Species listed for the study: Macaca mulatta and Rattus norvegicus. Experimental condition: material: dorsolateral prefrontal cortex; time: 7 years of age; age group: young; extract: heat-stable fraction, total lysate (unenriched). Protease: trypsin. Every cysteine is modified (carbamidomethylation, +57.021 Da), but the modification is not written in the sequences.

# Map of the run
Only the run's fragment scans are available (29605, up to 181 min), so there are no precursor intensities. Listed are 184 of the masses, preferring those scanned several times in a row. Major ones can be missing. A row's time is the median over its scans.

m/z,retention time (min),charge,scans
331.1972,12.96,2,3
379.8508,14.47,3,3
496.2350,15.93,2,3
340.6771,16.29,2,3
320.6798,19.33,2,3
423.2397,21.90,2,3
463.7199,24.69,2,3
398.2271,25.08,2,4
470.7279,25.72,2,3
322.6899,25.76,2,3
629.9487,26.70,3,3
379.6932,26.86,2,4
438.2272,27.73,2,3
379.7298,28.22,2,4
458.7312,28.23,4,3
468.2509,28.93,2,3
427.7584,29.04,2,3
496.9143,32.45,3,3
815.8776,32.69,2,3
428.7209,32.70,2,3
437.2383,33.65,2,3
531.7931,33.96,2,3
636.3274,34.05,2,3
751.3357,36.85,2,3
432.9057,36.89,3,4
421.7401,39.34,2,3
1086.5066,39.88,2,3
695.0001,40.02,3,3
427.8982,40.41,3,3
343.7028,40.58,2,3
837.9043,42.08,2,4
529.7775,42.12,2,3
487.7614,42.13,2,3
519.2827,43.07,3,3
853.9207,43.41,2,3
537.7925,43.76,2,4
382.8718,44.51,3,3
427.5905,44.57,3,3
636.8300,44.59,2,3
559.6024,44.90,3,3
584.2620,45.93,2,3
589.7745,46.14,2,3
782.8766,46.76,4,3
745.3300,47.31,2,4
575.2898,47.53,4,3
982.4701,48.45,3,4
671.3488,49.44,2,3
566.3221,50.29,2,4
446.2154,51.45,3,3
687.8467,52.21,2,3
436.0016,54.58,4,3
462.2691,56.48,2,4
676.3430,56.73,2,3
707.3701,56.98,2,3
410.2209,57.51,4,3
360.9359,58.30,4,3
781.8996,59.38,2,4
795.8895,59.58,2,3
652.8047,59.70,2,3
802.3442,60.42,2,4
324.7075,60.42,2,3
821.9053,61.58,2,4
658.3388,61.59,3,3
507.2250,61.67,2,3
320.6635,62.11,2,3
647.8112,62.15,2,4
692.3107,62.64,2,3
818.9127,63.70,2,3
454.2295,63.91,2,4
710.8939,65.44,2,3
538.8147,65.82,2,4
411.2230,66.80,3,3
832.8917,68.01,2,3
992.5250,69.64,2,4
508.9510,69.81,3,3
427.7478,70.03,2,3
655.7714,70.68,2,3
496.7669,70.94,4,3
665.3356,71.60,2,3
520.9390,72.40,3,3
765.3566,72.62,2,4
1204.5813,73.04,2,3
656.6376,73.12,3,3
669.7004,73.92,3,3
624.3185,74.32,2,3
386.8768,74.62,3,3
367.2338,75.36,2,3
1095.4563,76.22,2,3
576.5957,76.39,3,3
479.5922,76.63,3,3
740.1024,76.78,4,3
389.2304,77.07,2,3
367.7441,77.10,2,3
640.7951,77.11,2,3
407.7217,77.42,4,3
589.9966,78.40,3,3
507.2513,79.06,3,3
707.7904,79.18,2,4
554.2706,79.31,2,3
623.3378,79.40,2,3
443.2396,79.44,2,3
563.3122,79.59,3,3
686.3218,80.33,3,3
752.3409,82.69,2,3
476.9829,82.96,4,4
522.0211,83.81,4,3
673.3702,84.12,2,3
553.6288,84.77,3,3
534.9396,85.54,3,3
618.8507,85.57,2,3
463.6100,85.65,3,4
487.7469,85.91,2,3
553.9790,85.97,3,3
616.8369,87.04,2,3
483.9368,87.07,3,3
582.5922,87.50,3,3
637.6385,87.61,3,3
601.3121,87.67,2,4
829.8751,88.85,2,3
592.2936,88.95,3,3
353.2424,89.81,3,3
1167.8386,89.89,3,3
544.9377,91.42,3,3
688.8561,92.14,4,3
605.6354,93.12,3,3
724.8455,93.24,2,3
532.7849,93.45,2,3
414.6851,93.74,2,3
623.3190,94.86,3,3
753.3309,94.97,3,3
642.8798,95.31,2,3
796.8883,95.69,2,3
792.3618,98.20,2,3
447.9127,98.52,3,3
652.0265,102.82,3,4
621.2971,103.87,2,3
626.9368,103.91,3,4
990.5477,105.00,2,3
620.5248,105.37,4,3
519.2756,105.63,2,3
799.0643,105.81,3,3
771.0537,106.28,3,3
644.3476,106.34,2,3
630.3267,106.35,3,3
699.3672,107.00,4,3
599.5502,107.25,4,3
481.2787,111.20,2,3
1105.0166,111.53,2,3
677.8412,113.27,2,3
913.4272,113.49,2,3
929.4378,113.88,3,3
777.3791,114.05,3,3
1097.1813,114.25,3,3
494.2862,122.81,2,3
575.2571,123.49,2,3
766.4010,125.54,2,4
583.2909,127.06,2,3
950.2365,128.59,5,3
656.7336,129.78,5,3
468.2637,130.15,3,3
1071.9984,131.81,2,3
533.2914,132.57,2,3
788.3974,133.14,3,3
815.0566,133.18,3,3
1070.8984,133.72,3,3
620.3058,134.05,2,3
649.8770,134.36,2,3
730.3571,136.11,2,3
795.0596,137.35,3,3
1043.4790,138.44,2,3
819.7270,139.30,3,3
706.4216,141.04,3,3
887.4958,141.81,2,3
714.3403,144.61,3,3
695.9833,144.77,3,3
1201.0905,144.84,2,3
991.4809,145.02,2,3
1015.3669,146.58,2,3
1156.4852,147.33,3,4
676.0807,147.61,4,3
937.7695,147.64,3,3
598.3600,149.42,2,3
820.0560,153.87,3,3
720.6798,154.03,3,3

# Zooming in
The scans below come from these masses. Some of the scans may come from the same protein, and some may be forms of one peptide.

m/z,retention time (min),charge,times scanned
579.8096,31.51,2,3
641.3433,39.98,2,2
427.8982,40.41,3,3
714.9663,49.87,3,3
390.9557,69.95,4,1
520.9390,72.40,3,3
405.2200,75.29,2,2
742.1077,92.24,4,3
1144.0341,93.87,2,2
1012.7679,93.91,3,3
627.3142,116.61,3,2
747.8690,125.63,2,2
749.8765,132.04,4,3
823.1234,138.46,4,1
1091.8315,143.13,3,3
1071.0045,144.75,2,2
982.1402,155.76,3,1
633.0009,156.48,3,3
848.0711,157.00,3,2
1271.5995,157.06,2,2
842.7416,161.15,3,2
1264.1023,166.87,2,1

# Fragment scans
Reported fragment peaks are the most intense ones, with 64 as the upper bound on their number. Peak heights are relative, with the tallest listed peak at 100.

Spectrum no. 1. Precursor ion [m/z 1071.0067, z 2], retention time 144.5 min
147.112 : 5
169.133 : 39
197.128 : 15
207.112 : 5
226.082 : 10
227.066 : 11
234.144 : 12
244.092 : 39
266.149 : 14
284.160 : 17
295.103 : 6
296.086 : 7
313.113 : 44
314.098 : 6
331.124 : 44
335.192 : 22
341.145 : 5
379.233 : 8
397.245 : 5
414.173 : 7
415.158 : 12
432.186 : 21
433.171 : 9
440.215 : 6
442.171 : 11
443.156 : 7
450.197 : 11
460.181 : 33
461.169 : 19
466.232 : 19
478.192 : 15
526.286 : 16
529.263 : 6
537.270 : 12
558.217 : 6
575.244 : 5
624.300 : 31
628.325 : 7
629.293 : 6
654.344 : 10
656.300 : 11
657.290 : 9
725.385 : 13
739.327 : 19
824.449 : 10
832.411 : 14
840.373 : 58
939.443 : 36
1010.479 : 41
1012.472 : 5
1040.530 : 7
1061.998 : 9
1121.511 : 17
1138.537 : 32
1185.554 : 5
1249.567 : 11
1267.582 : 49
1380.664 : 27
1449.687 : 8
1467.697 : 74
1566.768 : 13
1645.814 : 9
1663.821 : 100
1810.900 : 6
Peaks accounted for:
- 147.112: y1
- 169.133: int PV-CO
- 197.128: int PV
- 226.082: b2-H2O
- 227.066: b2-NH3
- 234.144: y2
- 244.092: b2
- 266.149: int PVS-H2O
- 284.160: int PVS
- 313.113: b3-H2O
- 314.098: b3-NH3
- 331.124: b3
- 335.192: y3
- 397.245: int PVSL
- 450.197: a4
- 460.181: b4-H2O
- 461.169: b4-NH3
- 466.232: y4
- 478.192: b4
- 526.286: int PVSLE
- 537.270: y5
- 558.217: b5-NH3
- 575.244: b5
- 624.300: y6
- 654.344: int PVSLEQ
- 656.300: b6-H2O
- 657.290: b6-NH3
- 739.327: y7
- 832.411: y16++
- 840.373: y8
- 939.443: y9
- 1010.479: y10
- 1061.998: prec-H2O++
- 1121.511: y11-NH3
- 1138.537: y11
- 1249.567: y12-H2O
- 1267.582: y12
- 1380.664: y13
- 1449.687: y14-H2O
- 1467.697: y14
- 1566.768: y15
- 1645.814: y16-H2O
- 1663.821: y16
- 1810.900: y17
Ranked matches:
#1 QDSFPVSLEQAVTDSAMTSK	0.99
Protein: Microtubule-associated protein (EGK_04746, G7N8T0)

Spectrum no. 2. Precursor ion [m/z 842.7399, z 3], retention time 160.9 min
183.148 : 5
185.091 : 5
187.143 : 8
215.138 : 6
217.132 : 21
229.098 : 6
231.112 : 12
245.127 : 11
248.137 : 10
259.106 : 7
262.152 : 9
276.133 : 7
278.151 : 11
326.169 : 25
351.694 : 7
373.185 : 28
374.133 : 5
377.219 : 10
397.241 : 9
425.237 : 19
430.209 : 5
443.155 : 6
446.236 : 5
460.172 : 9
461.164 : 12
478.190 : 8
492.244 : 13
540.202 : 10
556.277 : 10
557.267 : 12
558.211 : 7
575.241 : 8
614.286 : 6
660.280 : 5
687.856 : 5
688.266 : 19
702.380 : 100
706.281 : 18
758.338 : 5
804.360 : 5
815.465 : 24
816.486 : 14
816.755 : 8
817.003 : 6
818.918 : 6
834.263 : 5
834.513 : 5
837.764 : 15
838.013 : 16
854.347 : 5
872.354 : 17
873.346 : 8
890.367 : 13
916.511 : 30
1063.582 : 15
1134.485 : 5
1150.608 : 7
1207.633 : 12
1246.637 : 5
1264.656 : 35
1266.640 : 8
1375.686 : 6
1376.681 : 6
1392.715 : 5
Peaks accounted for:
- 185.091: int SP
- 187.143: int TL-CO
- 215.138: int TL
- 217.132: int PF-CO
- 229.098: int PM
- 245.127: int PF
- 248.137: a2
- 259.106: b2-NH3
- 276.133: b2
- 278.151: y2
- 326.169: int PLD
- 351.694: y6++
- 373.185: int PFQ
- 374.133: b3-NH3
- 377.219: y3
- 425.237: int PLDV
- 430.209: int PFQG
- 461.164: b4-NH3
- 478.190: b4
- 492.244: y4
- 556.277: int PLDVM
- 557.267: int PSPFQ
- 558.211: b5-NH3
- 575.241: b5
- 614.286: int PSPFQG
- 687.856: y13-H2O++
- 688.266: b6-H2O
- 702.380: y6
- 706.281: b6
- 815.465: y7
- 818.918: y15++
- 872.354: b8-H2O
- 873.346: b8-NH3
- 890.367: b8
- 916.511: y8
- 1063.582: y9
- 1134.485: b10
- 1150.608: y10
- 1207.633: y11
- 1246.637: y12-H2O
- 1264.656: y12
- 1375.686: y13-NH3
- 1376.681: y13-NH3 isotope
- 1392.715: y13
Ranked matches:
#1 QFDSPMPSPFQGGSFTLPLDVMK	0.99
Protein: Microtubule-associated protein (EGK_04746, G7N8T0)

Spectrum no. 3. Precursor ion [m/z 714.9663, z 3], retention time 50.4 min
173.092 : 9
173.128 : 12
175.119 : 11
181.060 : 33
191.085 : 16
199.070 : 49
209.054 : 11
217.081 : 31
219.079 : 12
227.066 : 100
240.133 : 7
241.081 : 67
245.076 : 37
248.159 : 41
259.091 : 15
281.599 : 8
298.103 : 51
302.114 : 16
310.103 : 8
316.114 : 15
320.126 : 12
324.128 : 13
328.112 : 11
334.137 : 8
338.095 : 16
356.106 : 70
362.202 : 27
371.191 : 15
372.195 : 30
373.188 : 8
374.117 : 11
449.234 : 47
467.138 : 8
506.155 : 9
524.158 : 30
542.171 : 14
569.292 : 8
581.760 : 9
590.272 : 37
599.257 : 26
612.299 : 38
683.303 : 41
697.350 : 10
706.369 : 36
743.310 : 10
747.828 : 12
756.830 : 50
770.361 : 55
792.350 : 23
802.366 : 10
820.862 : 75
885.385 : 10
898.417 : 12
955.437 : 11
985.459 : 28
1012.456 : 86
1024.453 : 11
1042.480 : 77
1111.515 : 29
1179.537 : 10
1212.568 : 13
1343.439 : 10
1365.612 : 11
Peaks accounted for:
- 173.092: y3-NH3++
- 217.081: a2
- 227.066: b2-H2O
- 241.081: int EE-H2O
- 245.076: b2
- 248.159: y2
- 259.091: int EE
- 298.103: int EEG-H2O
- 316.114: int EEG
- 324.128: int GEH
- 334.137: int FGE
- 356.106: b3-H2O
- 362.202: y3
- 374.117: b3
- 449.234: y4
- 542.171: b5-H2O
- 581.760: y11-NH3++
- 590.272: y11++
- 612.299: y5
- 683.303: y13++
- 747.828: y14-H2O++
- 756.830: y14++
- 770.361: y7
- 792.350: y15++
- 820.862: y16++
- 885.385: y17++
- 898.417: y8
- 985.459: y9
- 1024.453: y10-H2O
- 1042.480: y10
- 1179.537: y11
- 1365.612: y13
Ranked matches:
#1 EDEEGAFGEHGSQGTYSNTK	0.99
Protein: Microtubule-associated protein (EGK_04746, G7N8T0)

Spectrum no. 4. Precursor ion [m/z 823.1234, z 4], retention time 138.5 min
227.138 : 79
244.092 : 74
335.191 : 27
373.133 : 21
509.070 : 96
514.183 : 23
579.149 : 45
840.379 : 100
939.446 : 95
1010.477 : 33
Against scan 1, the neutral mass is about 1148.47 Da heavier. Shared peaks include that scan's y3, y8, y9 and y10.
Peaks accounted for:
- 244.092: b2
- 335.191: y3
- 373.133: b3
- 840.379: y8
- 939.446: y9
- 1010.477: y10
Ranked matches:
#1 DQEPTTDM(ox)SKQDSFPVSLEQAVTDSAMTSK	0.60
Protein: Microtubule-associated protein (EGK_04746, G7N8T0), if the peptide is right

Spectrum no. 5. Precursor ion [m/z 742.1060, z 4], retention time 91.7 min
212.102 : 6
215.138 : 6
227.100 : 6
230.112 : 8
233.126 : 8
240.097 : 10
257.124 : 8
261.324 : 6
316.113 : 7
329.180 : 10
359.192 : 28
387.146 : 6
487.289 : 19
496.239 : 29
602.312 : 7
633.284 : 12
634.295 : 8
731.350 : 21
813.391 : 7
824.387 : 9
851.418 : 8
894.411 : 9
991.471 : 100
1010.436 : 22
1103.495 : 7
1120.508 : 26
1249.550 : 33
Peaks accounted for:
- 212.102: int QT-H2O
- 227.100: int EP
- 230.112: int QT
- 257.124: int QQ
- 329.180: b3
- 359.192: y3
- 487.289: y4
- 496.239: y8++
- 602.312: y5
- 633.284: int PYEDK
- 731.350: y6
- 894.411: y7
- 991.471: y8
- 1103.495: y9-NH3
- 1120.508: y9
- 1249.550: y10
Ranked matches:
#1 SLQQTSGPATAKDGFNIEEPYEDKPDK	0.90
Protein: Microtubule-associated protein (EGK_04746, G7N8T0)

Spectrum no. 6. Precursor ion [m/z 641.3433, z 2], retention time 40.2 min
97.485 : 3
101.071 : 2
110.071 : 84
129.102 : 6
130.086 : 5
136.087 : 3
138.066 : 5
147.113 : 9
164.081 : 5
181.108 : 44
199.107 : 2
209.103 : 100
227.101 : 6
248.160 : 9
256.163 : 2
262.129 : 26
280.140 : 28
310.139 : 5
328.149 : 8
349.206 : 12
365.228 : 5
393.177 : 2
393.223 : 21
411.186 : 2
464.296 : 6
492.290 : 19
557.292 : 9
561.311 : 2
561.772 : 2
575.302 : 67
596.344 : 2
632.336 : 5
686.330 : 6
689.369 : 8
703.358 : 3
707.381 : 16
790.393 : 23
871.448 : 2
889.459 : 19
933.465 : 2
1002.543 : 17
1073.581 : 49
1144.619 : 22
Peaks accounted for:
- 101.071: immonium Q
- 110.071: immonium H
- 129.102: y1-H2O
- 130.086: y1-NH3
- 147.113: y1
- 181.108: a2
- 199.107: int PE-CO
- 209.103: b2
- 227.101: int PE
- 248.160: y2
- 256.163: int AAL
- 262.129: b3-H2O
- 280.140: b3
- 310.139: int PET-H2O
- 328.149: int PET
- 349.206: y3
- 365.228: a4
- 393.223: b4
- 464.296: a5
- 492.290: b5
- 557.292: y5-H2O
- 561.311: b6-H2O
- 575.302: y5
- 632.336: prec-H2O++
- 686.330: y6-NH3
- 689.369: b7-H2O
- 703.358: y6
- 707.381: b7
- 790.393: y7
- 871.448: y8-H2O
- 889.459: y8
- 1002.543: y9
- 1073.581: y10
- 1144.619: y11
Ranked matches:
#1 HAALVSQPETTK	0.99
Protein: Microtubule-associated protein (EGK_04746, G7N8T0)

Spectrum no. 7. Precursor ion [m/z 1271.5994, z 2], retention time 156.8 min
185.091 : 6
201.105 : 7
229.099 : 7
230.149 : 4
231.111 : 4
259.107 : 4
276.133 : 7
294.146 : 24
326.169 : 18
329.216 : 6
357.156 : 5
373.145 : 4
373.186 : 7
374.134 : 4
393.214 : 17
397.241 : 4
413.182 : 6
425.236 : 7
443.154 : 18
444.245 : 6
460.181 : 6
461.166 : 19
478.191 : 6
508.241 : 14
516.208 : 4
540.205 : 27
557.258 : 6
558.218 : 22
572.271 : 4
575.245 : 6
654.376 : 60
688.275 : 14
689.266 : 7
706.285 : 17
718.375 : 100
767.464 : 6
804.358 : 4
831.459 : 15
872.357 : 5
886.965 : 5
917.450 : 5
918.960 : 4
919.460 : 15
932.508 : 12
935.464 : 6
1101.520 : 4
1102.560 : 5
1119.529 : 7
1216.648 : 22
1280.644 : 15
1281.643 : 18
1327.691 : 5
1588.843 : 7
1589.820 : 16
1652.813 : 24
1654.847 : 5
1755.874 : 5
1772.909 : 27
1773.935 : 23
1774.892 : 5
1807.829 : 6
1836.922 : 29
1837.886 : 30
Against scan 2, this peptide measures about 15.99 Da heavier. Shared peaks include that scan's b2, b4, b5 and b6. Shifted by that mass: that scan's y2 to 294.146, y3 to 393.214, y4 to 508.241, y6 to 718.375, y7 to 831.459.
Peaks accounted for:
- 185.091: int SP
- 201.105: int PM-CO
- 229.099: int PM
- 230.149: y2-CH4SO
- 259.107: b2-NH3
- 276.133: b2
- 294.146: y2
- 326.169: int PLD
- 329.216: y3-CH4SO
- 373.145: b3-H2O
- 373.186: int PFQ
- 374.134: b3-NH3
- 393.214: y3
- 413.182: int SPMP
- 425.236: int PLDV
- 444.245: y4-CH4SO
- 460.181: b4-H2O
- 461.166: b4-NH3
- 478.191: b4
- 508.241: y4
- 558.218: b5-NH3
- 572.271: int PLDVM(ox)
- 575.245: b5
- 654.376: y6-CH4SO
- 688.275: b6-H2O
- 706.285: b6
- 718.375: y6
- 767.464: y7-CH4SO
- 831.459: y7
- 872.357: b8-H2O
- 886.965: y17-CH4SO++
- 918.960: y17++
- 932.508: y8
- 1216.648: y12-CH4SO
- 1280.644: y12
- 1281.643: y12 isotope
- 1652.813: y15
- 1772.909: y17-CH4SO
- 1836.922: y17
Ranked matches:
#1 QFDSPMPSPFQGGSFTLPLDVM(ox)K	0.99
Protein: Microtubule-associated protein (EGK_04746, G7N8T0)

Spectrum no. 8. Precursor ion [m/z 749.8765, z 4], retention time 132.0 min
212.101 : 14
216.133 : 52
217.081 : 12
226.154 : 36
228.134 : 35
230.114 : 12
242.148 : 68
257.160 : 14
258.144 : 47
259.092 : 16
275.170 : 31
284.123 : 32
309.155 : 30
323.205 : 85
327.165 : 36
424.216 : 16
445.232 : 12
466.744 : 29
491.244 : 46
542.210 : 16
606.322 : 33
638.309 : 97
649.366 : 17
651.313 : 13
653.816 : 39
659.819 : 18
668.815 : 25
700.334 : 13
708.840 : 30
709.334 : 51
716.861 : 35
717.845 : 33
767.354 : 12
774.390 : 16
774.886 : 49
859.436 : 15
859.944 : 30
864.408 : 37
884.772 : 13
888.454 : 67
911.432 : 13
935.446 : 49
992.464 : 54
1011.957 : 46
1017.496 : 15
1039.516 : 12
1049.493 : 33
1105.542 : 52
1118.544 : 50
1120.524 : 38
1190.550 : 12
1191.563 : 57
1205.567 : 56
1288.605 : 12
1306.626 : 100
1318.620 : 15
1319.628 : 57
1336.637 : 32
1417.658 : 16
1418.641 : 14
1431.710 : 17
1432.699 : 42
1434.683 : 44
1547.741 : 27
Peaks accounted for:
- 212.101: int QT-H2O
- 216.133: int SK
- 217.081: b2
- 226.154: int KP
- 230.114: int QT
- 242.148: int IQ
- 257.160: y2-H2O
- 258.144: y2-NH3
- 259.092: int EE
- 275.170: y2
- 284.123: int PAD
- 323.205: int KPP
- 327.165: b3-H2O
- 424.216: b4-H2O
- 466.744: b9-H2O++
- 491.244: y4
- 542.210: int PADEE
- 606.322: int PPKPAD
- 638.309: y5
- 649.366: b6-H2O
- 653.816: y11++
- 659.819: b13-H2O++
- 668.815: b13++
- 708.840: y12-H2O++
- 709.334: y12-NH3++
- 717.845: y12++
- 774.390: y13++
- 859.436: y15++
- 859.944: y15++ isotope
- 884.772: y24+++
- 888.454: y7
- 1017.496: y8
- 1118.544: y9
- 1205.567: y10
- 1288.605: y11-H2O
- 1306.626: y11
- 1318.620: b13-H2O
- 1336.637: b13
- 1417.658: y12-NH3
- 1431.710: b14-H2O
- 1432.699: b14-NH3
- 1434.683: y12
Ranked matches:
#1 ESKPPKPADEEAGIIQTSTEHIFSEQK	0.99
Protein: Microtubule-associated protein (EGK_04746, G7N8T0)

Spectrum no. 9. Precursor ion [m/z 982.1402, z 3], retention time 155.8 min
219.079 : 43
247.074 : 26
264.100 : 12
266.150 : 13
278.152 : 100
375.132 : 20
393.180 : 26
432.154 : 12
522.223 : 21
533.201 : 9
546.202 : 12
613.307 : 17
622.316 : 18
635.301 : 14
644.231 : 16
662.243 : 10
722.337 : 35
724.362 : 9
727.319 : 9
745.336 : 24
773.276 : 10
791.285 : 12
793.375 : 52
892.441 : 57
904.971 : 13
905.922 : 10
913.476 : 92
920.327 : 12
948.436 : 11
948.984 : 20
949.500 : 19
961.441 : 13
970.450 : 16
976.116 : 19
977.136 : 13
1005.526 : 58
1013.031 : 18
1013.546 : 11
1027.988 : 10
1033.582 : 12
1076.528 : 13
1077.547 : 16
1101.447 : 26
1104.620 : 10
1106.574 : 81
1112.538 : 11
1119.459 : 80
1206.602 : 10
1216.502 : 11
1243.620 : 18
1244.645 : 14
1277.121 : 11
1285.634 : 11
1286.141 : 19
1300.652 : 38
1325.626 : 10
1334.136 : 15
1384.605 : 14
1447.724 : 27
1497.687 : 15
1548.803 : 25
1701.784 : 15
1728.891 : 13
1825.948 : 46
Peaks accounted for:
- 219.079: a2
- 247.074: b2
- 266.150: int APP
- 278.152: y2
- 375.132: b3
- 393.180: y3
- 432.154: b4
- 522.223: y4
- 533.201: b5
- 613.307: y11-H2O++
- 622.316: y11++
- 635.301: y5
- 644.231: b6-H2O
- 662.243: b6
- 722.337: y6
- 724.362: y13++
- 773.276: b7-H2O
- 791.285: b7
- 793.375: y7
- 892.441: y8
- 904.971: y17-NH3++
- 913.476: y17++
- 920.327: b8
- 948.984: y18++
- 961.441: b18-H2O++
- 970.450: b18++
- 1005.526: y9
- 1013.031: y19++
- 1076.528: b20++
- 1101.447: b10-H2O
- 1106.574: y10
- 1119.459: b10
- 1206.602: y22++
- 1216.502: b11
- 1243.620: y11
- 1277.121: y24-NH3++
- 1285.634: y24++
- 1286.141: y24++ isotope
- 1300.652: y12
- 1325.626: b25-NH3++
- 1334.136: b25++
- 1384.605: b13
- 1447.724: y13
- 1497.687: b14
- 1701.784: b16
- 1728.891: y16
- 1825.948: y17
Ranked matches:
#1 DMQGTEEEKAPPALFGHTLVASLEDMK	0.99
Protein: Microtubule-associated protein (EGK_04746, G7N8T0)

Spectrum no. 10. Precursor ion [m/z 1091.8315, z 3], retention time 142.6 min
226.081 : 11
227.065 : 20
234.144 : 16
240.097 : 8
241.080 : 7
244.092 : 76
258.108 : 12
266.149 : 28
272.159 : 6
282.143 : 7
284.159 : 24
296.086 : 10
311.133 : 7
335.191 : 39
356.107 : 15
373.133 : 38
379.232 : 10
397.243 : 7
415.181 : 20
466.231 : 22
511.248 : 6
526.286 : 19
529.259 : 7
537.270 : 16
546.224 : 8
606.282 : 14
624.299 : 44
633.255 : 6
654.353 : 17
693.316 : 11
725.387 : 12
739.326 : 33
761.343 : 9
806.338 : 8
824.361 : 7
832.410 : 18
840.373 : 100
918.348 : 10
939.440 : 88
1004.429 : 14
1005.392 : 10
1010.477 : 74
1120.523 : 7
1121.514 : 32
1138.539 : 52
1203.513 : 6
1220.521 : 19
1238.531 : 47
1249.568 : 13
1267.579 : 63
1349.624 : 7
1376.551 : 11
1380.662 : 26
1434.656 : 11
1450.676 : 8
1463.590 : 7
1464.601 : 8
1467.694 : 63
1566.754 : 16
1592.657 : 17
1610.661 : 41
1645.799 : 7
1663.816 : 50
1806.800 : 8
Against scan 1, the neutral mass is about 1132.47 Da heavier. Shared peaks include scan 1's y10, y11, y12, y13, y14, y15, y16 and y16++. Moved by the same mass: that scan's b2 to 1376.551 (b12 here), b3 to 1463.590 (b13 here), b4 to 1610.661 (b14 here).
Peaks accounted for:
- 226.081: b2-H2O
- 227.065: b2-NH3
- 234.144: y2
- 240.097: int QE-H2O
- 244.092: b2
- 258.108: int QE
- 266.149: int PVS-H2O
- 272.159: int AVT
- 284.159: int PVS
- 335.191: y3
- 356.107: b3-NH3
- 373.133: b3
- 397.243: int PVSL
- 415.181: int PTTD
- 466.231: y4
- 526.286: int PVSLE
- 537.270: y5
- 546.224: int PTTDM
- 624.299: y6
- 633.255: int PTTDMS
- 739.326: y7
- 832.410: y16++
- 840.373: y8
- 918.348: b8
- 939.440: y9
- 1010.477: y10
- 1120.523: y11-H2O
- 1121.514: y11-NH3
- 1138.539: y11
- 1249.568: y12-H2O
- 1267.579: y12
- 1376.551: b12
- 1380.662: y13
- 1450.676: y14-NH3
- 1463.590: b13
- 1464.601: b13 isotope
- 1467.694: y14
- 1566.754: y15
- 1592.657: b14-H2O
- 1610.661: b14
- 1645.799: y16-H2O
- 1663.816: y16
Ranked matches:
#1 DQEPTTDMSKQDSFPVSLEQAVTDSAMTSK	0.99
Protein: Microtubule-associated protein (EGK_04746, G7N8T0)

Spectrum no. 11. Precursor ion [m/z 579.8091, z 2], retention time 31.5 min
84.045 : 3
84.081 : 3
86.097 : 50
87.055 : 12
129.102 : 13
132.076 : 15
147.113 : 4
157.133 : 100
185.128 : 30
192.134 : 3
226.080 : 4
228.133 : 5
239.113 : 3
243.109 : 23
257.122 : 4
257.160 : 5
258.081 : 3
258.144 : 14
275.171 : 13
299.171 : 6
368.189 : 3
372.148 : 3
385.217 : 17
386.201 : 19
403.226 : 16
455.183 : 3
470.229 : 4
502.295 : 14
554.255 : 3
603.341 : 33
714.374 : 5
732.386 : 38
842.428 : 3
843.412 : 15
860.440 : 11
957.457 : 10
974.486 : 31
Peaks accounted for:
- 84.045: immonium E-H2O
- 84.081: immonium K-NH3
- 86.097: immonium L/I
- 87.055: immonium N
- 129.102: y1-H2O
- 147.113: y1
- 157.133: a2
- 185.128: b2
- 228.133: int IN
- 243.109: int NQ
- 257.122: int QQ
- 257.160: y2-H2O
- 258.144: y2-NH3
- 275.171: y2
- 299.171: b3
- 372.148: int NQE
- 385.217: y3-H2O
- 386.201: y3-NH3
- 403.226: y3
- 502.295: y4
- 603.341: y5
- 714.374: y6-H2O
- 732.386: y6
- 842.428: y7-H2O
- 843.412: y7-NH3
- 860.440: y7
- 957.457: y8-NH3
- 974.486: y8
Ranked matches:
#1 AINQETVQQK	0.99
Protein: Microtubule-associated protein (EGK_04746, G7N8T0)

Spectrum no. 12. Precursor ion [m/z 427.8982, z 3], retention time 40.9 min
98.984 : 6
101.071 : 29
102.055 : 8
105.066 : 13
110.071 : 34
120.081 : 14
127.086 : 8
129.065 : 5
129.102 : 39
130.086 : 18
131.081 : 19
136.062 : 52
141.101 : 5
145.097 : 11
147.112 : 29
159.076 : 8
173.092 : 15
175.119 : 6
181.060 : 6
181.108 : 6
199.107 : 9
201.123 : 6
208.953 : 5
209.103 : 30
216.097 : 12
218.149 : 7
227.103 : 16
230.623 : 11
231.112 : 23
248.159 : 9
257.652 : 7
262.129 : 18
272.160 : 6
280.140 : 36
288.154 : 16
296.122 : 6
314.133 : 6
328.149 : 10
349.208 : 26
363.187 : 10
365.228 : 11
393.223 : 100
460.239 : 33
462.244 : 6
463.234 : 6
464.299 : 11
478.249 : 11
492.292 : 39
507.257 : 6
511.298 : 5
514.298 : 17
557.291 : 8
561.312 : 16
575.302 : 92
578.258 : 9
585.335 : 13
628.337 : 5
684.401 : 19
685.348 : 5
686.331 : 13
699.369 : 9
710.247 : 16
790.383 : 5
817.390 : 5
Same neutral mass as scan 6, in a different charge state. The peaks in common include that scan's b2, b3, b4, b5, y1, y2, y3 and y5.
Peaks accounted for:
- 101.071: immonium Q
- 102.055: immonium E
- 110.071: immonium H
- 129.102: y1-H2O
- 130.086: y1-NH3
- 147.112: y1
- 181.108: a2
- 199.107: int PE-CO
- 209.103: b2
- 216.097: int SQ
- 227.103: int PE
- 230.623: y4-H2O++
- 231.112: y4-NH3++
- 248.159: y2
- 262.129: b3-H2O
- 280.140: b3
- 288.154: y5++
- 328.149: int PET
- 349.208: y3
- 365.228: a4
- 393.223: b4
- 460.239: y4-H2O
- 464.299: a5
- 478.249: y4
- 492.292: b5
- 557.291: y5-H2O
- 561.312: b6-H2O
- 575.302: y5
- 685.348: y6-H2O
- 686.331: y6-NH3
Ranked matches:
#1 HAALVSQPETTK	0.99
Protein: Microtubule-associated protein (EGK_04746, G7N8T0)

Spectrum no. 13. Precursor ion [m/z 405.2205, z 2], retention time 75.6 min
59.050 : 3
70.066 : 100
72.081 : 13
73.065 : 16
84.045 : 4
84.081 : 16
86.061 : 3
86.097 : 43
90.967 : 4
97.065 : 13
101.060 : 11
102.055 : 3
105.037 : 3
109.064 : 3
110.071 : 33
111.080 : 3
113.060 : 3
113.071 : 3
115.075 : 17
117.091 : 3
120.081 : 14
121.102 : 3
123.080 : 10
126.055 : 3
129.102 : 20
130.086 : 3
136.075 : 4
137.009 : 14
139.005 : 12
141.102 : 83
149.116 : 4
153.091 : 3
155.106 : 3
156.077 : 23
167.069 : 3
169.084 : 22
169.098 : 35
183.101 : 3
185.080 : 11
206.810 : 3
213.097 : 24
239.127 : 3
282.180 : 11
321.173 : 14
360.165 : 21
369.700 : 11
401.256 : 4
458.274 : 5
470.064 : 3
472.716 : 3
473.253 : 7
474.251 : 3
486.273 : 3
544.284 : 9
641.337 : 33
Peaks accounted for:
- 70.066: immonium P
- 86.097: immonium L/I
- 110.071: immonium H
- 120.081: immonium F
- 141.102: a2
- 156.077: y1
- 169.098: b2
- 213.097: y2
- 282.180: int PAL
- 321.173: y6++
- 360.165: y3
- 369.700: y7++
- 473.253: y4
- 486.273: int PALFG
- 544.284: y5
- 641.337: y6
Ranked matches:
#1 APPALFGH	0.99
Protein: Microtubule-associated protein (EGK_04746, G7N8T0)

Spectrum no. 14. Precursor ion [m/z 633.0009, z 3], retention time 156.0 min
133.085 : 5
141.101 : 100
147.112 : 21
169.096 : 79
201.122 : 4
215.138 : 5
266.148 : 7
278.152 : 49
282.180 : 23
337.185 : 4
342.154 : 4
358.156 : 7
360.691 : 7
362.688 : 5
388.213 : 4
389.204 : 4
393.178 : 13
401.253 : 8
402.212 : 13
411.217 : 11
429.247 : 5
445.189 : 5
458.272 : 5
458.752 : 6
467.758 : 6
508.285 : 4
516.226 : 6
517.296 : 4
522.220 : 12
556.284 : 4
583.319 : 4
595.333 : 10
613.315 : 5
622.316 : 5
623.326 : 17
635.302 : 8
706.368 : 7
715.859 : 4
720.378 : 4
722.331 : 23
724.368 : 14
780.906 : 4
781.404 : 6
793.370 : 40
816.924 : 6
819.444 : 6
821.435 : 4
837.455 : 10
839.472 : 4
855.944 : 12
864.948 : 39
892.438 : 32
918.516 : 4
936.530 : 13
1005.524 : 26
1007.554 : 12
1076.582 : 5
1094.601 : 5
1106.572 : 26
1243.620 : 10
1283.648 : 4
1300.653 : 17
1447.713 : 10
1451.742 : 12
Against scan 9, this peptide measures about 1047.42 Da lighter. Shared peaks include scan 9's y8, y9, y10, y11, y11++, y12, y13 and y13++. Moved by the same mass: that scan's b13 to 337.185 (b4 here).
Peaks accounted for:
- 141.101: a2
- 147.112: y1
- 169.096: b2
- 201.122: int SL
- 215.138: int TL
- 266.148: b3
- 278.152: y2
- 282.180: int PAL
- 337.185: b4
- 342.154: int FGH
- 358.156: int LED
- 393.178: y3
- 429.247: int PALF
- 445.189: int SLED
- 522.220: y4
- 583.319: int PPALFG
- 613.315: y11-H2O++
- 622.316: y11++
- 623.326: int PALFGH
- 635.302: y5
- 722.331: y6
- 724.368: y13++
- 780.906: y14++
- 781.404: y14++ isotope
- 793.370: y7
- 855.944: y16-H2O++
- 864.948: y16++
- 892.438: y8
- 1005.524: y9
- 1106.572: y10
- 1243.620: y11
- 1300.653: y12
- 1447.713: y13
Ranked matches:
#1 APPALFGHTLVASLEDMK	0.99
Protein: Microtubule-associated protein (EGK_04746, G7N8T0)

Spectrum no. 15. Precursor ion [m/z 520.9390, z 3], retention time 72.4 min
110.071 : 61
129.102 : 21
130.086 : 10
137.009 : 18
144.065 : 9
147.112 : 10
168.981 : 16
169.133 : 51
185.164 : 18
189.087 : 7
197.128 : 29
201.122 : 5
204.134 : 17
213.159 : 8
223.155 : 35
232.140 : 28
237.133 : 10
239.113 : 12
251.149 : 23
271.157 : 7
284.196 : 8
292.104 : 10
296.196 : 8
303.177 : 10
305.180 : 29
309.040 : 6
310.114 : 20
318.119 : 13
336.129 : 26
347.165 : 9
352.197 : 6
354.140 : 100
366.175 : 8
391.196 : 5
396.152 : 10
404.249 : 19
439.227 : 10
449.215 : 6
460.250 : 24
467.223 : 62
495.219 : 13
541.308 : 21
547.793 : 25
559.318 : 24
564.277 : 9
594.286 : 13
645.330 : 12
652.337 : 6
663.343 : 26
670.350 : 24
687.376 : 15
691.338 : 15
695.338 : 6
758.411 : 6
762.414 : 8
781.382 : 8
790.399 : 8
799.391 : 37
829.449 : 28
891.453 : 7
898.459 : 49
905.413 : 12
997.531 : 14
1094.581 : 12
Peaks accounted for:
- 110.071: immonium H
- 129.102: y1-H2O
- 130.086: y1-NH3
- 147.112: y1
- 169.133: int PV-CO
- 189.087: a2
- 197.128: int PV
- 201.122: int VT
- 204.134: y2
- 223.155: int HI-CO
- 237.133: int HV
- 239.113: int TH
- 251.149: int HI
- 271.157: y5++
- 296.196: int PVV
- 305.180: y3
- 336.129: b3-H2O
- 352.197: int THI
- 354.140: b3
- 366.175: int EHV
- 391.196: y7-H2O++
- 396.152: int EEH
- 404.249: y4
- 439.227: a4
- 449.215: b4-H2O
- 467.223: b4
- 495.219: int VEEH
- 541.308: y5
- 547.793: y10++
- 564.277: b5
- 645.330: b6-H2O
- 652.337: y6-H2O
- 663.343: b6
- 670.350: y6
- 691.338: int PVVEEH
- 762.414: b7
- 781.382: y7-H2O
- 799.391: y7
- 891.453: b8
- 898.459: y8
- 997.531: y9
- 1094.581: y10
Ranked matches:
#1 DTHIPVVEEHVTGK	0.99
Protein: Microtubule-associated protein (EGK_04746, G7N8T0)

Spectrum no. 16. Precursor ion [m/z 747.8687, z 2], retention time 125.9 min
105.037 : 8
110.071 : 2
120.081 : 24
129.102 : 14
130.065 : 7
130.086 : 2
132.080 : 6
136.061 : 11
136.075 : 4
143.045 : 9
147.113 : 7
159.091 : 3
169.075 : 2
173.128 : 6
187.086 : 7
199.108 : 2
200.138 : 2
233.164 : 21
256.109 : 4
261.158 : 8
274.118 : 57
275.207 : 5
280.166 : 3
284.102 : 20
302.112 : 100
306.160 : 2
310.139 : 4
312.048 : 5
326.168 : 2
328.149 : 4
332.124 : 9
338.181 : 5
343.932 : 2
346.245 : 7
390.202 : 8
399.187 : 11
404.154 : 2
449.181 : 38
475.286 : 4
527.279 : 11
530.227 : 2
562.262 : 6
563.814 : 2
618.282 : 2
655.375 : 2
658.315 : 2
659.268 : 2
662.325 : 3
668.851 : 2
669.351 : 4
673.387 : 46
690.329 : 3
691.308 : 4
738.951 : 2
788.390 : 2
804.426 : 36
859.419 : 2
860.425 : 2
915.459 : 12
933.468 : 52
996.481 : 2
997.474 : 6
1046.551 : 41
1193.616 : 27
Peaks accounted for:
- 120.081: immonium F
- 129.102: y1-H2O
- 130.086: y1-NH3
- 147.113: y1
- 159.091: immonium W
- 199.108: int PT
- 200.138: int AK
- 233.164: int FI-CO
- 261.158: int FI
- 274.118: a2
- 275.207: y2
- 284.102: b2-H2O
- 302.112: b2
- 310.139: int PTE-H2O
- 328.149: int PTE
- 346.245: y3
- 390.202: int FIE
- 399.187: int PTEA
- 449.181: b3
- 475.286: y4
- 527.279: int PTEAK
- 562.262: b4
- 655.375: y6-H2O
- 673.387: y6
- 691.308: b5
- 804.426: y7
- 915.459: y8-H2O
- 933.468: y8
- 1046.551: y9
- 1193.616: y10
Ranked matches:
#1 DWFIEMPTEAKK	0.99
Protein: Microtubule-associated protein (EGK_04746, G7N8T0)

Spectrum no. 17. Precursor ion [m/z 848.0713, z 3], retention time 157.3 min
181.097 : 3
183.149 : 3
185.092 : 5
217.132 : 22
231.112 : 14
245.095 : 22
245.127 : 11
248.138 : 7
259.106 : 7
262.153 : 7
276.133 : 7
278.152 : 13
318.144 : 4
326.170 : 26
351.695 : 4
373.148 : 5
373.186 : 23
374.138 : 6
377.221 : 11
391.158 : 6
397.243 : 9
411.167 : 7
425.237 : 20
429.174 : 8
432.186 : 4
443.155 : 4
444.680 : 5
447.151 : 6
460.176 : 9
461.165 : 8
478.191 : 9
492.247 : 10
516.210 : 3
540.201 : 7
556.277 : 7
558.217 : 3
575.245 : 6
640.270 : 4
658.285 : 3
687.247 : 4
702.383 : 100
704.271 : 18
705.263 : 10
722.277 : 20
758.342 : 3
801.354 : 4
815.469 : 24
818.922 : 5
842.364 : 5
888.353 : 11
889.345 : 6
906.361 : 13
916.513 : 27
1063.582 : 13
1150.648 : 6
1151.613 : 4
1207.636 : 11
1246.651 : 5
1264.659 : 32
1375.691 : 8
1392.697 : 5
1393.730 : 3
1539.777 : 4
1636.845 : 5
The same neutral mass as scan 7, at another charge and at about the same time. A modification may sit on another residue here, which would move the fragments between the two sites. Shared peaks include that scan's b2, b4 and b5.
Peaks accounted for:
- 185.092: int SP
- 217.132: int PF-CO
- 245.095: int PM(ox)
- 245.127: int PF
- 248.138: a2
- 259.106: b2-NH3
- 276.133: b2
- 278.152: y2
- 326.170: int PLD
- 351.695: y6++
- 373.148: b3-H2O
- 373.186: int PFQ
- 374.138: b3-NH3
- 377.221: y3
- 391.158: b3
- 425.237: int PLDV
- 447.151: int DSPM(ox)
- 460.176: b4-H2O
- 461.165: b4-NH3
- 478.191: b4
- 492.247: y4
- 556.277: int PLDVM
- 558.217: b5-NH3
- 575.245: b5
- 658.285: b6-CH4SO
- 702.383: y6
- 704.271: b6-H2O
- 722.277: b6
- 815.469: y7
- 818.922: y15++
- 842.364: b8-CH4SO
- 888.353: b8-H2O
- 889.345: b8-NH3
- 906.361: b8
- 916.513: y8
- 1063.582: y9
- 1207.636: y11
- 1246.651: y12-H2O
- 1264.659: y12
- 1375.691: y13-NH3
- 1539.777: y14
- 1636.845: y15
Ranked matches:
#1 QFDSPM(ox)PSPFQGGSFTLPLDVMK	0.99
Protein: Microtubule-associated protein (EGK_04746, G7N8T0)

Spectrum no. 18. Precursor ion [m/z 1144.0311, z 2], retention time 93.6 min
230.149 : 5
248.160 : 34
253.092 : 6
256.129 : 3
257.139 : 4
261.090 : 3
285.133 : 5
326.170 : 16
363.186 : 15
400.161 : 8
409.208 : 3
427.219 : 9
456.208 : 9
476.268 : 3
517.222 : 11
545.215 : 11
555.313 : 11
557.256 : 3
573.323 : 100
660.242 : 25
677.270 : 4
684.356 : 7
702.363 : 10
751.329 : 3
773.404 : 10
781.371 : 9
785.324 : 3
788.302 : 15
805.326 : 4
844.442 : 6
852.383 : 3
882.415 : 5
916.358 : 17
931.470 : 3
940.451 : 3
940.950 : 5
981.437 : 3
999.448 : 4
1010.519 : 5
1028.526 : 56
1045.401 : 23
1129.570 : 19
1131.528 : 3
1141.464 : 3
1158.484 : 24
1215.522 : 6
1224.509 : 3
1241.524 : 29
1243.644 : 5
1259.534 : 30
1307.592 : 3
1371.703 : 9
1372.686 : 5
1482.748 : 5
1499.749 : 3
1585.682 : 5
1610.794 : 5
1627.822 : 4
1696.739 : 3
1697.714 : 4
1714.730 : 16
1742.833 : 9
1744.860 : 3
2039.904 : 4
Peaks accounted for:
- 230.149: y2-H2O
- 248.160: y2
- 253.092: int HD
- 256.129: int PSA
- 257.139: int FH-CO
- 261.090: b2
- 285.133: int FH
- 326.170: int PLD
- 363.186: y3
- 400.161: int FHD
- 427.219: int PLDT
- 456.208: int PSAAE
- 476.268: y4
- 517.222: a4
- 545.215: b4
- 555.313: y5-H2O
- 573.323: y5
- 660.242: b5
- 684.356: y6-H2O
- 702.363: y6
- 773.404: y7
- 788.302: b6
- 844.442: y8
- 916.358: b7
- 931.470: y9
- 940.451: y17++
- 940.950: y17++ isotope
- 1010.519: y10-H2O
- 1028.526: y10
- 1045.401: b8
- 1129.570: y11
- 1141.464: b9-NH3
- 1158.484: b9
- 1241.524: b10-H2O
- 1259.534: b10
- 1371.703: y13
- 1499.749: y14
- 1585.682: b14
- 1610.794: y15-NH3
- 1627.822: y15
- 1697.714: b15-NH3
- 1714.730: b15
- 1742.833: y16
- 2039.904: b18
Ranked matches:
#1 MEFHDQQELTPSAAEPLDTK	0.99
Protein: Microtubule-associated protein (EGK_04746, G7N8T0)

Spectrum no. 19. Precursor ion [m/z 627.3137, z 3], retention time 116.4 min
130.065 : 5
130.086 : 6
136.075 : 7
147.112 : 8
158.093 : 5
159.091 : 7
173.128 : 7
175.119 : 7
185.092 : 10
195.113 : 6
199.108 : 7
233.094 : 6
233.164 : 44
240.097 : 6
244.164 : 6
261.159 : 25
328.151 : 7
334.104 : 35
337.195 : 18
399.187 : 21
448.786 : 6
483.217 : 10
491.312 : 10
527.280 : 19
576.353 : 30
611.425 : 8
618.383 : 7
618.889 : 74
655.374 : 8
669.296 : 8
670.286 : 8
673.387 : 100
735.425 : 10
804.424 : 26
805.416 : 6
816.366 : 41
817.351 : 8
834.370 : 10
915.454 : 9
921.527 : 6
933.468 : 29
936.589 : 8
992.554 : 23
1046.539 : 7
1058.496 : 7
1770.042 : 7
Compared with scan 16, this peptide measures about 385.20 Da heavier. The peaks in common include that scan's y1, y6, y7, y8 and y9. Shifted by that mass: that scan's b3 to 834.370 (b6 here).
Peaks accounted for:
- 130.086: y1-NH3
- 147.112: y1
- 159.091: immonium W
- 185.092: b3-NH3++
- 199.108: int PT
- 233.164: int FI-CO
- 240.097: b2-H2O
- 261.159: int FI
- 328.151: int PTE
- 337.195: y6++
- 399.187: int PTEA
- 483.217: b4-H2O
- 527.280: int PTEAK
- 655.374: y6-H2O
- 669.296: b5-H2O
- 670.286: b5-NH3
- 673.387: y6
- 804.424: y7
- 816.366: b6-H2O
- 817.351: b6-NH3
- 834.370: b6
- 915.454: y8-H2O
- 933.468: y8
- 1046.539: y9
- 1058.496: b8-H2O
Ranked matches:
#1 EQKDWFIEMPTEAKK	0.90
Protein: Microtubule-associated protein (EGK_04746, G7N8T0)

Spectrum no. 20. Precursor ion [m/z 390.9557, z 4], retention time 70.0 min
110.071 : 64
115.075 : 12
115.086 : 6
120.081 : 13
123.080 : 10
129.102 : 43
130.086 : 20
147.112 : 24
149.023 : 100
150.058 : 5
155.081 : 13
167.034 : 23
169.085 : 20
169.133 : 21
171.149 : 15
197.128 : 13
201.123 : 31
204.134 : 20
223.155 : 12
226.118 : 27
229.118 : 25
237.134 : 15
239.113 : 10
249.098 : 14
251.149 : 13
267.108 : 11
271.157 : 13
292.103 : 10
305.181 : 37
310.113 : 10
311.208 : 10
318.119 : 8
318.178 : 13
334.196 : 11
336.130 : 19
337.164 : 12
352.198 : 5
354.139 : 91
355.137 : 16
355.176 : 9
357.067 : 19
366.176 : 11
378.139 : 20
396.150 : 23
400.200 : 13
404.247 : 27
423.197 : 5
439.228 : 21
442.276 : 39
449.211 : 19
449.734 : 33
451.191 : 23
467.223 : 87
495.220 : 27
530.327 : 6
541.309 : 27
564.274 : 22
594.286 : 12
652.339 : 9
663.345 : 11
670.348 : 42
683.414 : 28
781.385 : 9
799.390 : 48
The same neutral mass as scan 15, in a different charge state, but 2 min earlier. Shared peaks include that scan's y1, y2, y3, y4, y5, y5++, y6 and y7.
Peaks accounted for:
- 110.071: immonium H
- 129.102: y1-H2O
- 130.086: y1-NH3
- 147.112: y1
- 169.133: int PV-CO
- 197.128: int PV
- 201.123: int VT
- 204.134: y2
- 223.155: int HI-CO
- 229.118: int VE
- 237.134: int HV
- 239.113: int TH
- 249.098: int EH-H2O
- 251.149: int HI
- 267.108: int EH
- 271.157: y5++
- 305.181: y3
- 336.130: b3-H2O
- 352.198: int THI
- 354.139: b3
- 366.176: int EHV
- 378.139: int EEH-H2O
- 396.150: int EEH
- 400.200: y7++
- 404.247: y4
- 439.228: a4
- 449.211: b4-H2O
- 449.734: y8++
- 467.223: b4
- 495.220: int VEEH
- 541.309: y5
- 564.274: b5
- 652.339: y6-H2O
- 663.345: b6
- 670.348: y6
- 781.385: y7-H2O
- 799.390: y7
Ranked matches:
#1 DTHIPVVEEHVTGK	0.99
Protein: Microtubule-associated protein (EGK_04746, G7N8T0)

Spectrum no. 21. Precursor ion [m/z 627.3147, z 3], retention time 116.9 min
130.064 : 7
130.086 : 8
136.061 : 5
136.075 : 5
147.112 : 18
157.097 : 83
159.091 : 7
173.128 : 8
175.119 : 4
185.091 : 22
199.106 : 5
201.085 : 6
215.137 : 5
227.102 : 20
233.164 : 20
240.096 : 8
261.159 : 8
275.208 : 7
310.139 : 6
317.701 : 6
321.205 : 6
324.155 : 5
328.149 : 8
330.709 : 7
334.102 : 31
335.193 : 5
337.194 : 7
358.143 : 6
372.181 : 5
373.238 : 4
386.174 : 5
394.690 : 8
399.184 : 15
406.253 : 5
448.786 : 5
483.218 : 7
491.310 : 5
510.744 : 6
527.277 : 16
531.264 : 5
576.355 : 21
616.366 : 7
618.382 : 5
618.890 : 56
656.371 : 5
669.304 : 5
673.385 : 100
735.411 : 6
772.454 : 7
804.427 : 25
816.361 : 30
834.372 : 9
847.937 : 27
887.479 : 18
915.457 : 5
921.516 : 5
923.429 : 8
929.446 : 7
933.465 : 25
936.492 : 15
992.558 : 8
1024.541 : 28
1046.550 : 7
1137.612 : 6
The same precursor as scan 19. Shared peaks include that scan's b6, y1, y6, y6++, y7, y8 and y9.
Peaks accounted for:
- 130.086: y1-NH3
- 147.112: y1
- 159.091: immonium W
- 185.091: b3-NH3++
- 240.096: b2-H2O
- 275.208: y2
- 310.139: int PTE-H2O
- 328.149: int PTE
- 337.194: y6++
- 358.143: int EMP
- 399.184: int PTEA
- 483.218: b4-H2O
- 527.277: int PTEAK
- 669.304: b5-H2O
- 673.385: y6
- 804.427: y7
- 816.361: b6-H2O
- 834.372: b6
- 915.457: y8-H2O
- 929.446: b7-H2O
- 933.465: y8
- 1046.550: y9
Ranked matches:
#1 EQKDWFIEMPTEAKK	0.90
Protein: Microtubule-associated protein (EGK_04746, G7N8T0)

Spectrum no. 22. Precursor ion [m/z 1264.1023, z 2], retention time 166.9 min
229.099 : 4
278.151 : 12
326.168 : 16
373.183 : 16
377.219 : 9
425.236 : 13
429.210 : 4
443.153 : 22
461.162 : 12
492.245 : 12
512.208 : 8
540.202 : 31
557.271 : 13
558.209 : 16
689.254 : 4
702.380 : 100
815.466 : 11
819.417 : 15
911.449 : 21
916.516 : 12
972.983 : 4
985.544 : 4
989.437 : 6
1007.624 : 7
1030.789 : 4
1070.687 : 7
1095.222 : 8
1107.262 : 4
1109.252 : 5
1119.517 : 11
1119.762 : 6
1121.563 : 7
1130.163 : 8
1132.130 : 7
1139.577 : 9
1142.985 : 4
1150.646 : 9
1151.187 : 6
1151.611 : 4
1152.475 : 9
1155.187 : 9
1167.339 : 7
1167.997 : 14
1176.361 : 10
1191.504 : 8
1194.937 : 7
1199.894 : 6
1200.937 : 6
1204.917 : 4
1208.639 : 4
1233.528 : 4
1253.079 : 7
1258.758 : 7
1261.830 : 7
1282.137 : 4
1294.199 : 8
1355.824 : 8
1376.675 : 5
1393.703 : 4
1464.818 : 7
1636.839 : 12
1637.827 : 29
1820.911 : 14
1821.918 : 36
Relative to scan 2, the neutral mass is about 0.99 Da heavier. The peaks in common include scan 2's y2, y3, y4, y6, y7 and y8. Moved by the same mass, divided by the ion's charge: that scan's y13 to 1393.703, y15++ to 819.417.
Peaks accounted for:
- 229.099: int PM
- 278.151: y2
- 326.168: int PLD
- 377.219: y3
- 425.236: int PLDV
- 429.210: int PSPF
- 461.162: b4-NH3
- 492.245: y4
- 558.209: b5-NH3
- 689.254: b6-NH3
- 702.380: y6
- 815.466: y7
- 819.417: y15++
- 911.449: y17++
- 916.516: y8
- 1376.675: y13-NH3
- 1393.703: y13
- 1637.827: y15
- 1821.918: y17
Ranked matches:
#1 QFDSPMPSPFQ(deam)GGSFTLPLDVMK	0.55
Protein: Microtubule-associated protein (EGK_04746, G7N8T0), if the peptide is right

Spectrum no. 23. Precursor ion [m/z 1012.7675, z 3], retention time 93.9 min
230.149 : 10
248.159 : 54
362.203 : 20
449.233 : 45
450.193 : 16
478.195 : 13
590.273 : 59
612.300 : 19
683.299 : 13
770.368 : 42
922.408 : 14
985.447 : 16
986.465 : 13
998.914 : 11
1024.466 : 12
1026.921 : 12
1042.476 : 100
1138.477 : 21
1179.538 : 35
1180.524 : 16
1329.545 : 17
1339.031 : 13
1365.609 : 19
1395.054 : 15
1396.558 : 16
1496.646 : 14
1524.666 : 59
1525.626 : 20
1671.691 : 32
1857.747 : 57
Against scan 3, this peptide measures about 893.40 Da heavier. The peaks in common include scan 3's y5, y7, y9, y10, y11, y11++, y13 and y13++. Moved by the same mass: scan 3's b2 to 1138.477 (b10 here).
Peaks accounted for:
- 230.149: y2-H2O
- 248.159: y2
- 362.203: y3
- 449.233: y4
- 450.193: a5
- 478.195: b5
- 590.273: y11++
- 612.300: y5
- 683.299: y13++
- 770.368: y7
- 985.447: y9
- 998.914: y19-NH3++
- 1024.466: y10-H2O
- 1042.476: y10
- 1138.477: b10
- 1179.538: y11
- 1329.545: b25-NH3++
- 1365.609: y13
- 1395.054: b26++
- 1396.558: b12
- 1671.691: b15
- 1857.747: b17
Ranked matches:
#1 SAN(deam)GFPYREDEEGAFGEHGSQGTYSNTK	0.80
Protein: Microtubule-associated protein (EGK_04746, G7N8T0), if the peptide is right

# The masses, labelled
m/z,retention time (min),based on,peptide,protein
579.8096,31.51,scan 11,AINQETVQQK,Microtubule-associated protein (G7N8T0)
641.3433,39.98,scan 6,HAALVSQPETTK,Microtubule-associated protein (G7N8T0)
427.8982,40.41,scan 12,HAALVSQPETTK,Microtubule-associated protein (G7N8T0)
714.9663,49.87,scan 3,EDEEGAFGEHGSQGTYSNTK,Microtubule-associated protein (G7N8T0)
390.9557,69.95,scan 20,DTHIPVVEEHVTGK,Microtubule-associated protein (G7N8T0)
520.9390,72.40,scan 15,DTHIPVVEEHVTGK,Microtubule-associated protein (G7N8T0)
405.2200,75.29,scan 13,APPALFGH,Microtubule-associated protein (G7N8T0)
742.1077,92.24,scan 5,SLQQTSGPATAKDGFNIEEPYEDKPDK,Microtubule-associated protein (G7N8T0)
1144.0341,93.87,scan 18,MEFHDQQELTPSAAEPLDTK,Microtubule-associated protein (G7N8T0)
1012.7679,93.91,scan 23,SAN(deam)GFPYREDEEGAFGEHGSQGTYSNTK (uncertain),"Microtubule-associated protein (G7N8T0), if the peptide is right"
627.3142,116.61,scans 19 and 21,EQKDWFIEMPTEAKK,Microtubule-associated protein (G7N8T0)
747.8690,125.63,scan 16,DWFIEMPTEAKK,Microtubule-associated protein (G7N8T0)
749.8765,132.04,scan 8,ESKPPKPADEEAGIIQTSTEHIFSEQK,Microtubule-associated protein (G7N8T0)
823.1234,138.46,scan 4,DQEPTTDM(ox)SKQDSFPVSLEQAVTDSAMTSK (uncertain),"Microtubule-associated protein (G7N8T0), if the peptide is right"
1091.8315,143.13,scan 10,DQEPTTDMSKQDSFPVSLEQAVTDSAMTSK,Microtubule-associated protein (G7N8T0)
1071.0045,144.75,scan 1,QDSFPVSLEQAVTDSAMTSK,Microtubule-associated protein (G7N8T0)
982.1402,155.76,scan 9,DMQGTEEEKAPPALFGHTLVASLEDMK,Microtubule-associated protein (G7N8T0)
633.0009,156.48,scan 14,APPALFGHTLVASLEDMK,Microtubule-associated protein (G7N8T0)
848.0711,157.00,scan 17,QFDSPM(ox)PSPFQGGSFTLPLDVMK,Microtubule-associated protein (G7N8T0)
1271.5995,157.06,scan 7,QFDSPMPSPFQGGSFTLPLDVM(ox)K,Microtubule-associated protein (G7N8T0)
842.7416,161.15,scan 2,QFDSPMPSPFQGGSFTLPLDVMK,Microtubule-associated protein (G7N8T0)
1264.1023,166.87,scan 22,QFDSPMPSPFQ(deam)GGSFTLPLDVMK (uncertain),"Microtubule-associated protein (G7N8T0), if the peptide is right"

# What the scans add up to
- Scans 1, 2, 3, 5, 6, 7, 8, 9, 10, 11, 12, 13, 14, 15, 16, 17, 18, 19, 20 and 21: 15 peptides of Microtubule-associated protein (EGK_04746, G7N8T0). These scans cover residues 52-71, 159-178, 194-205, 212-238, 261-275, 308-330, 352-378, 393-406, 414-423 and 459-515 of its 1827 residues. Scans 4, 22 and 23 may belong here too.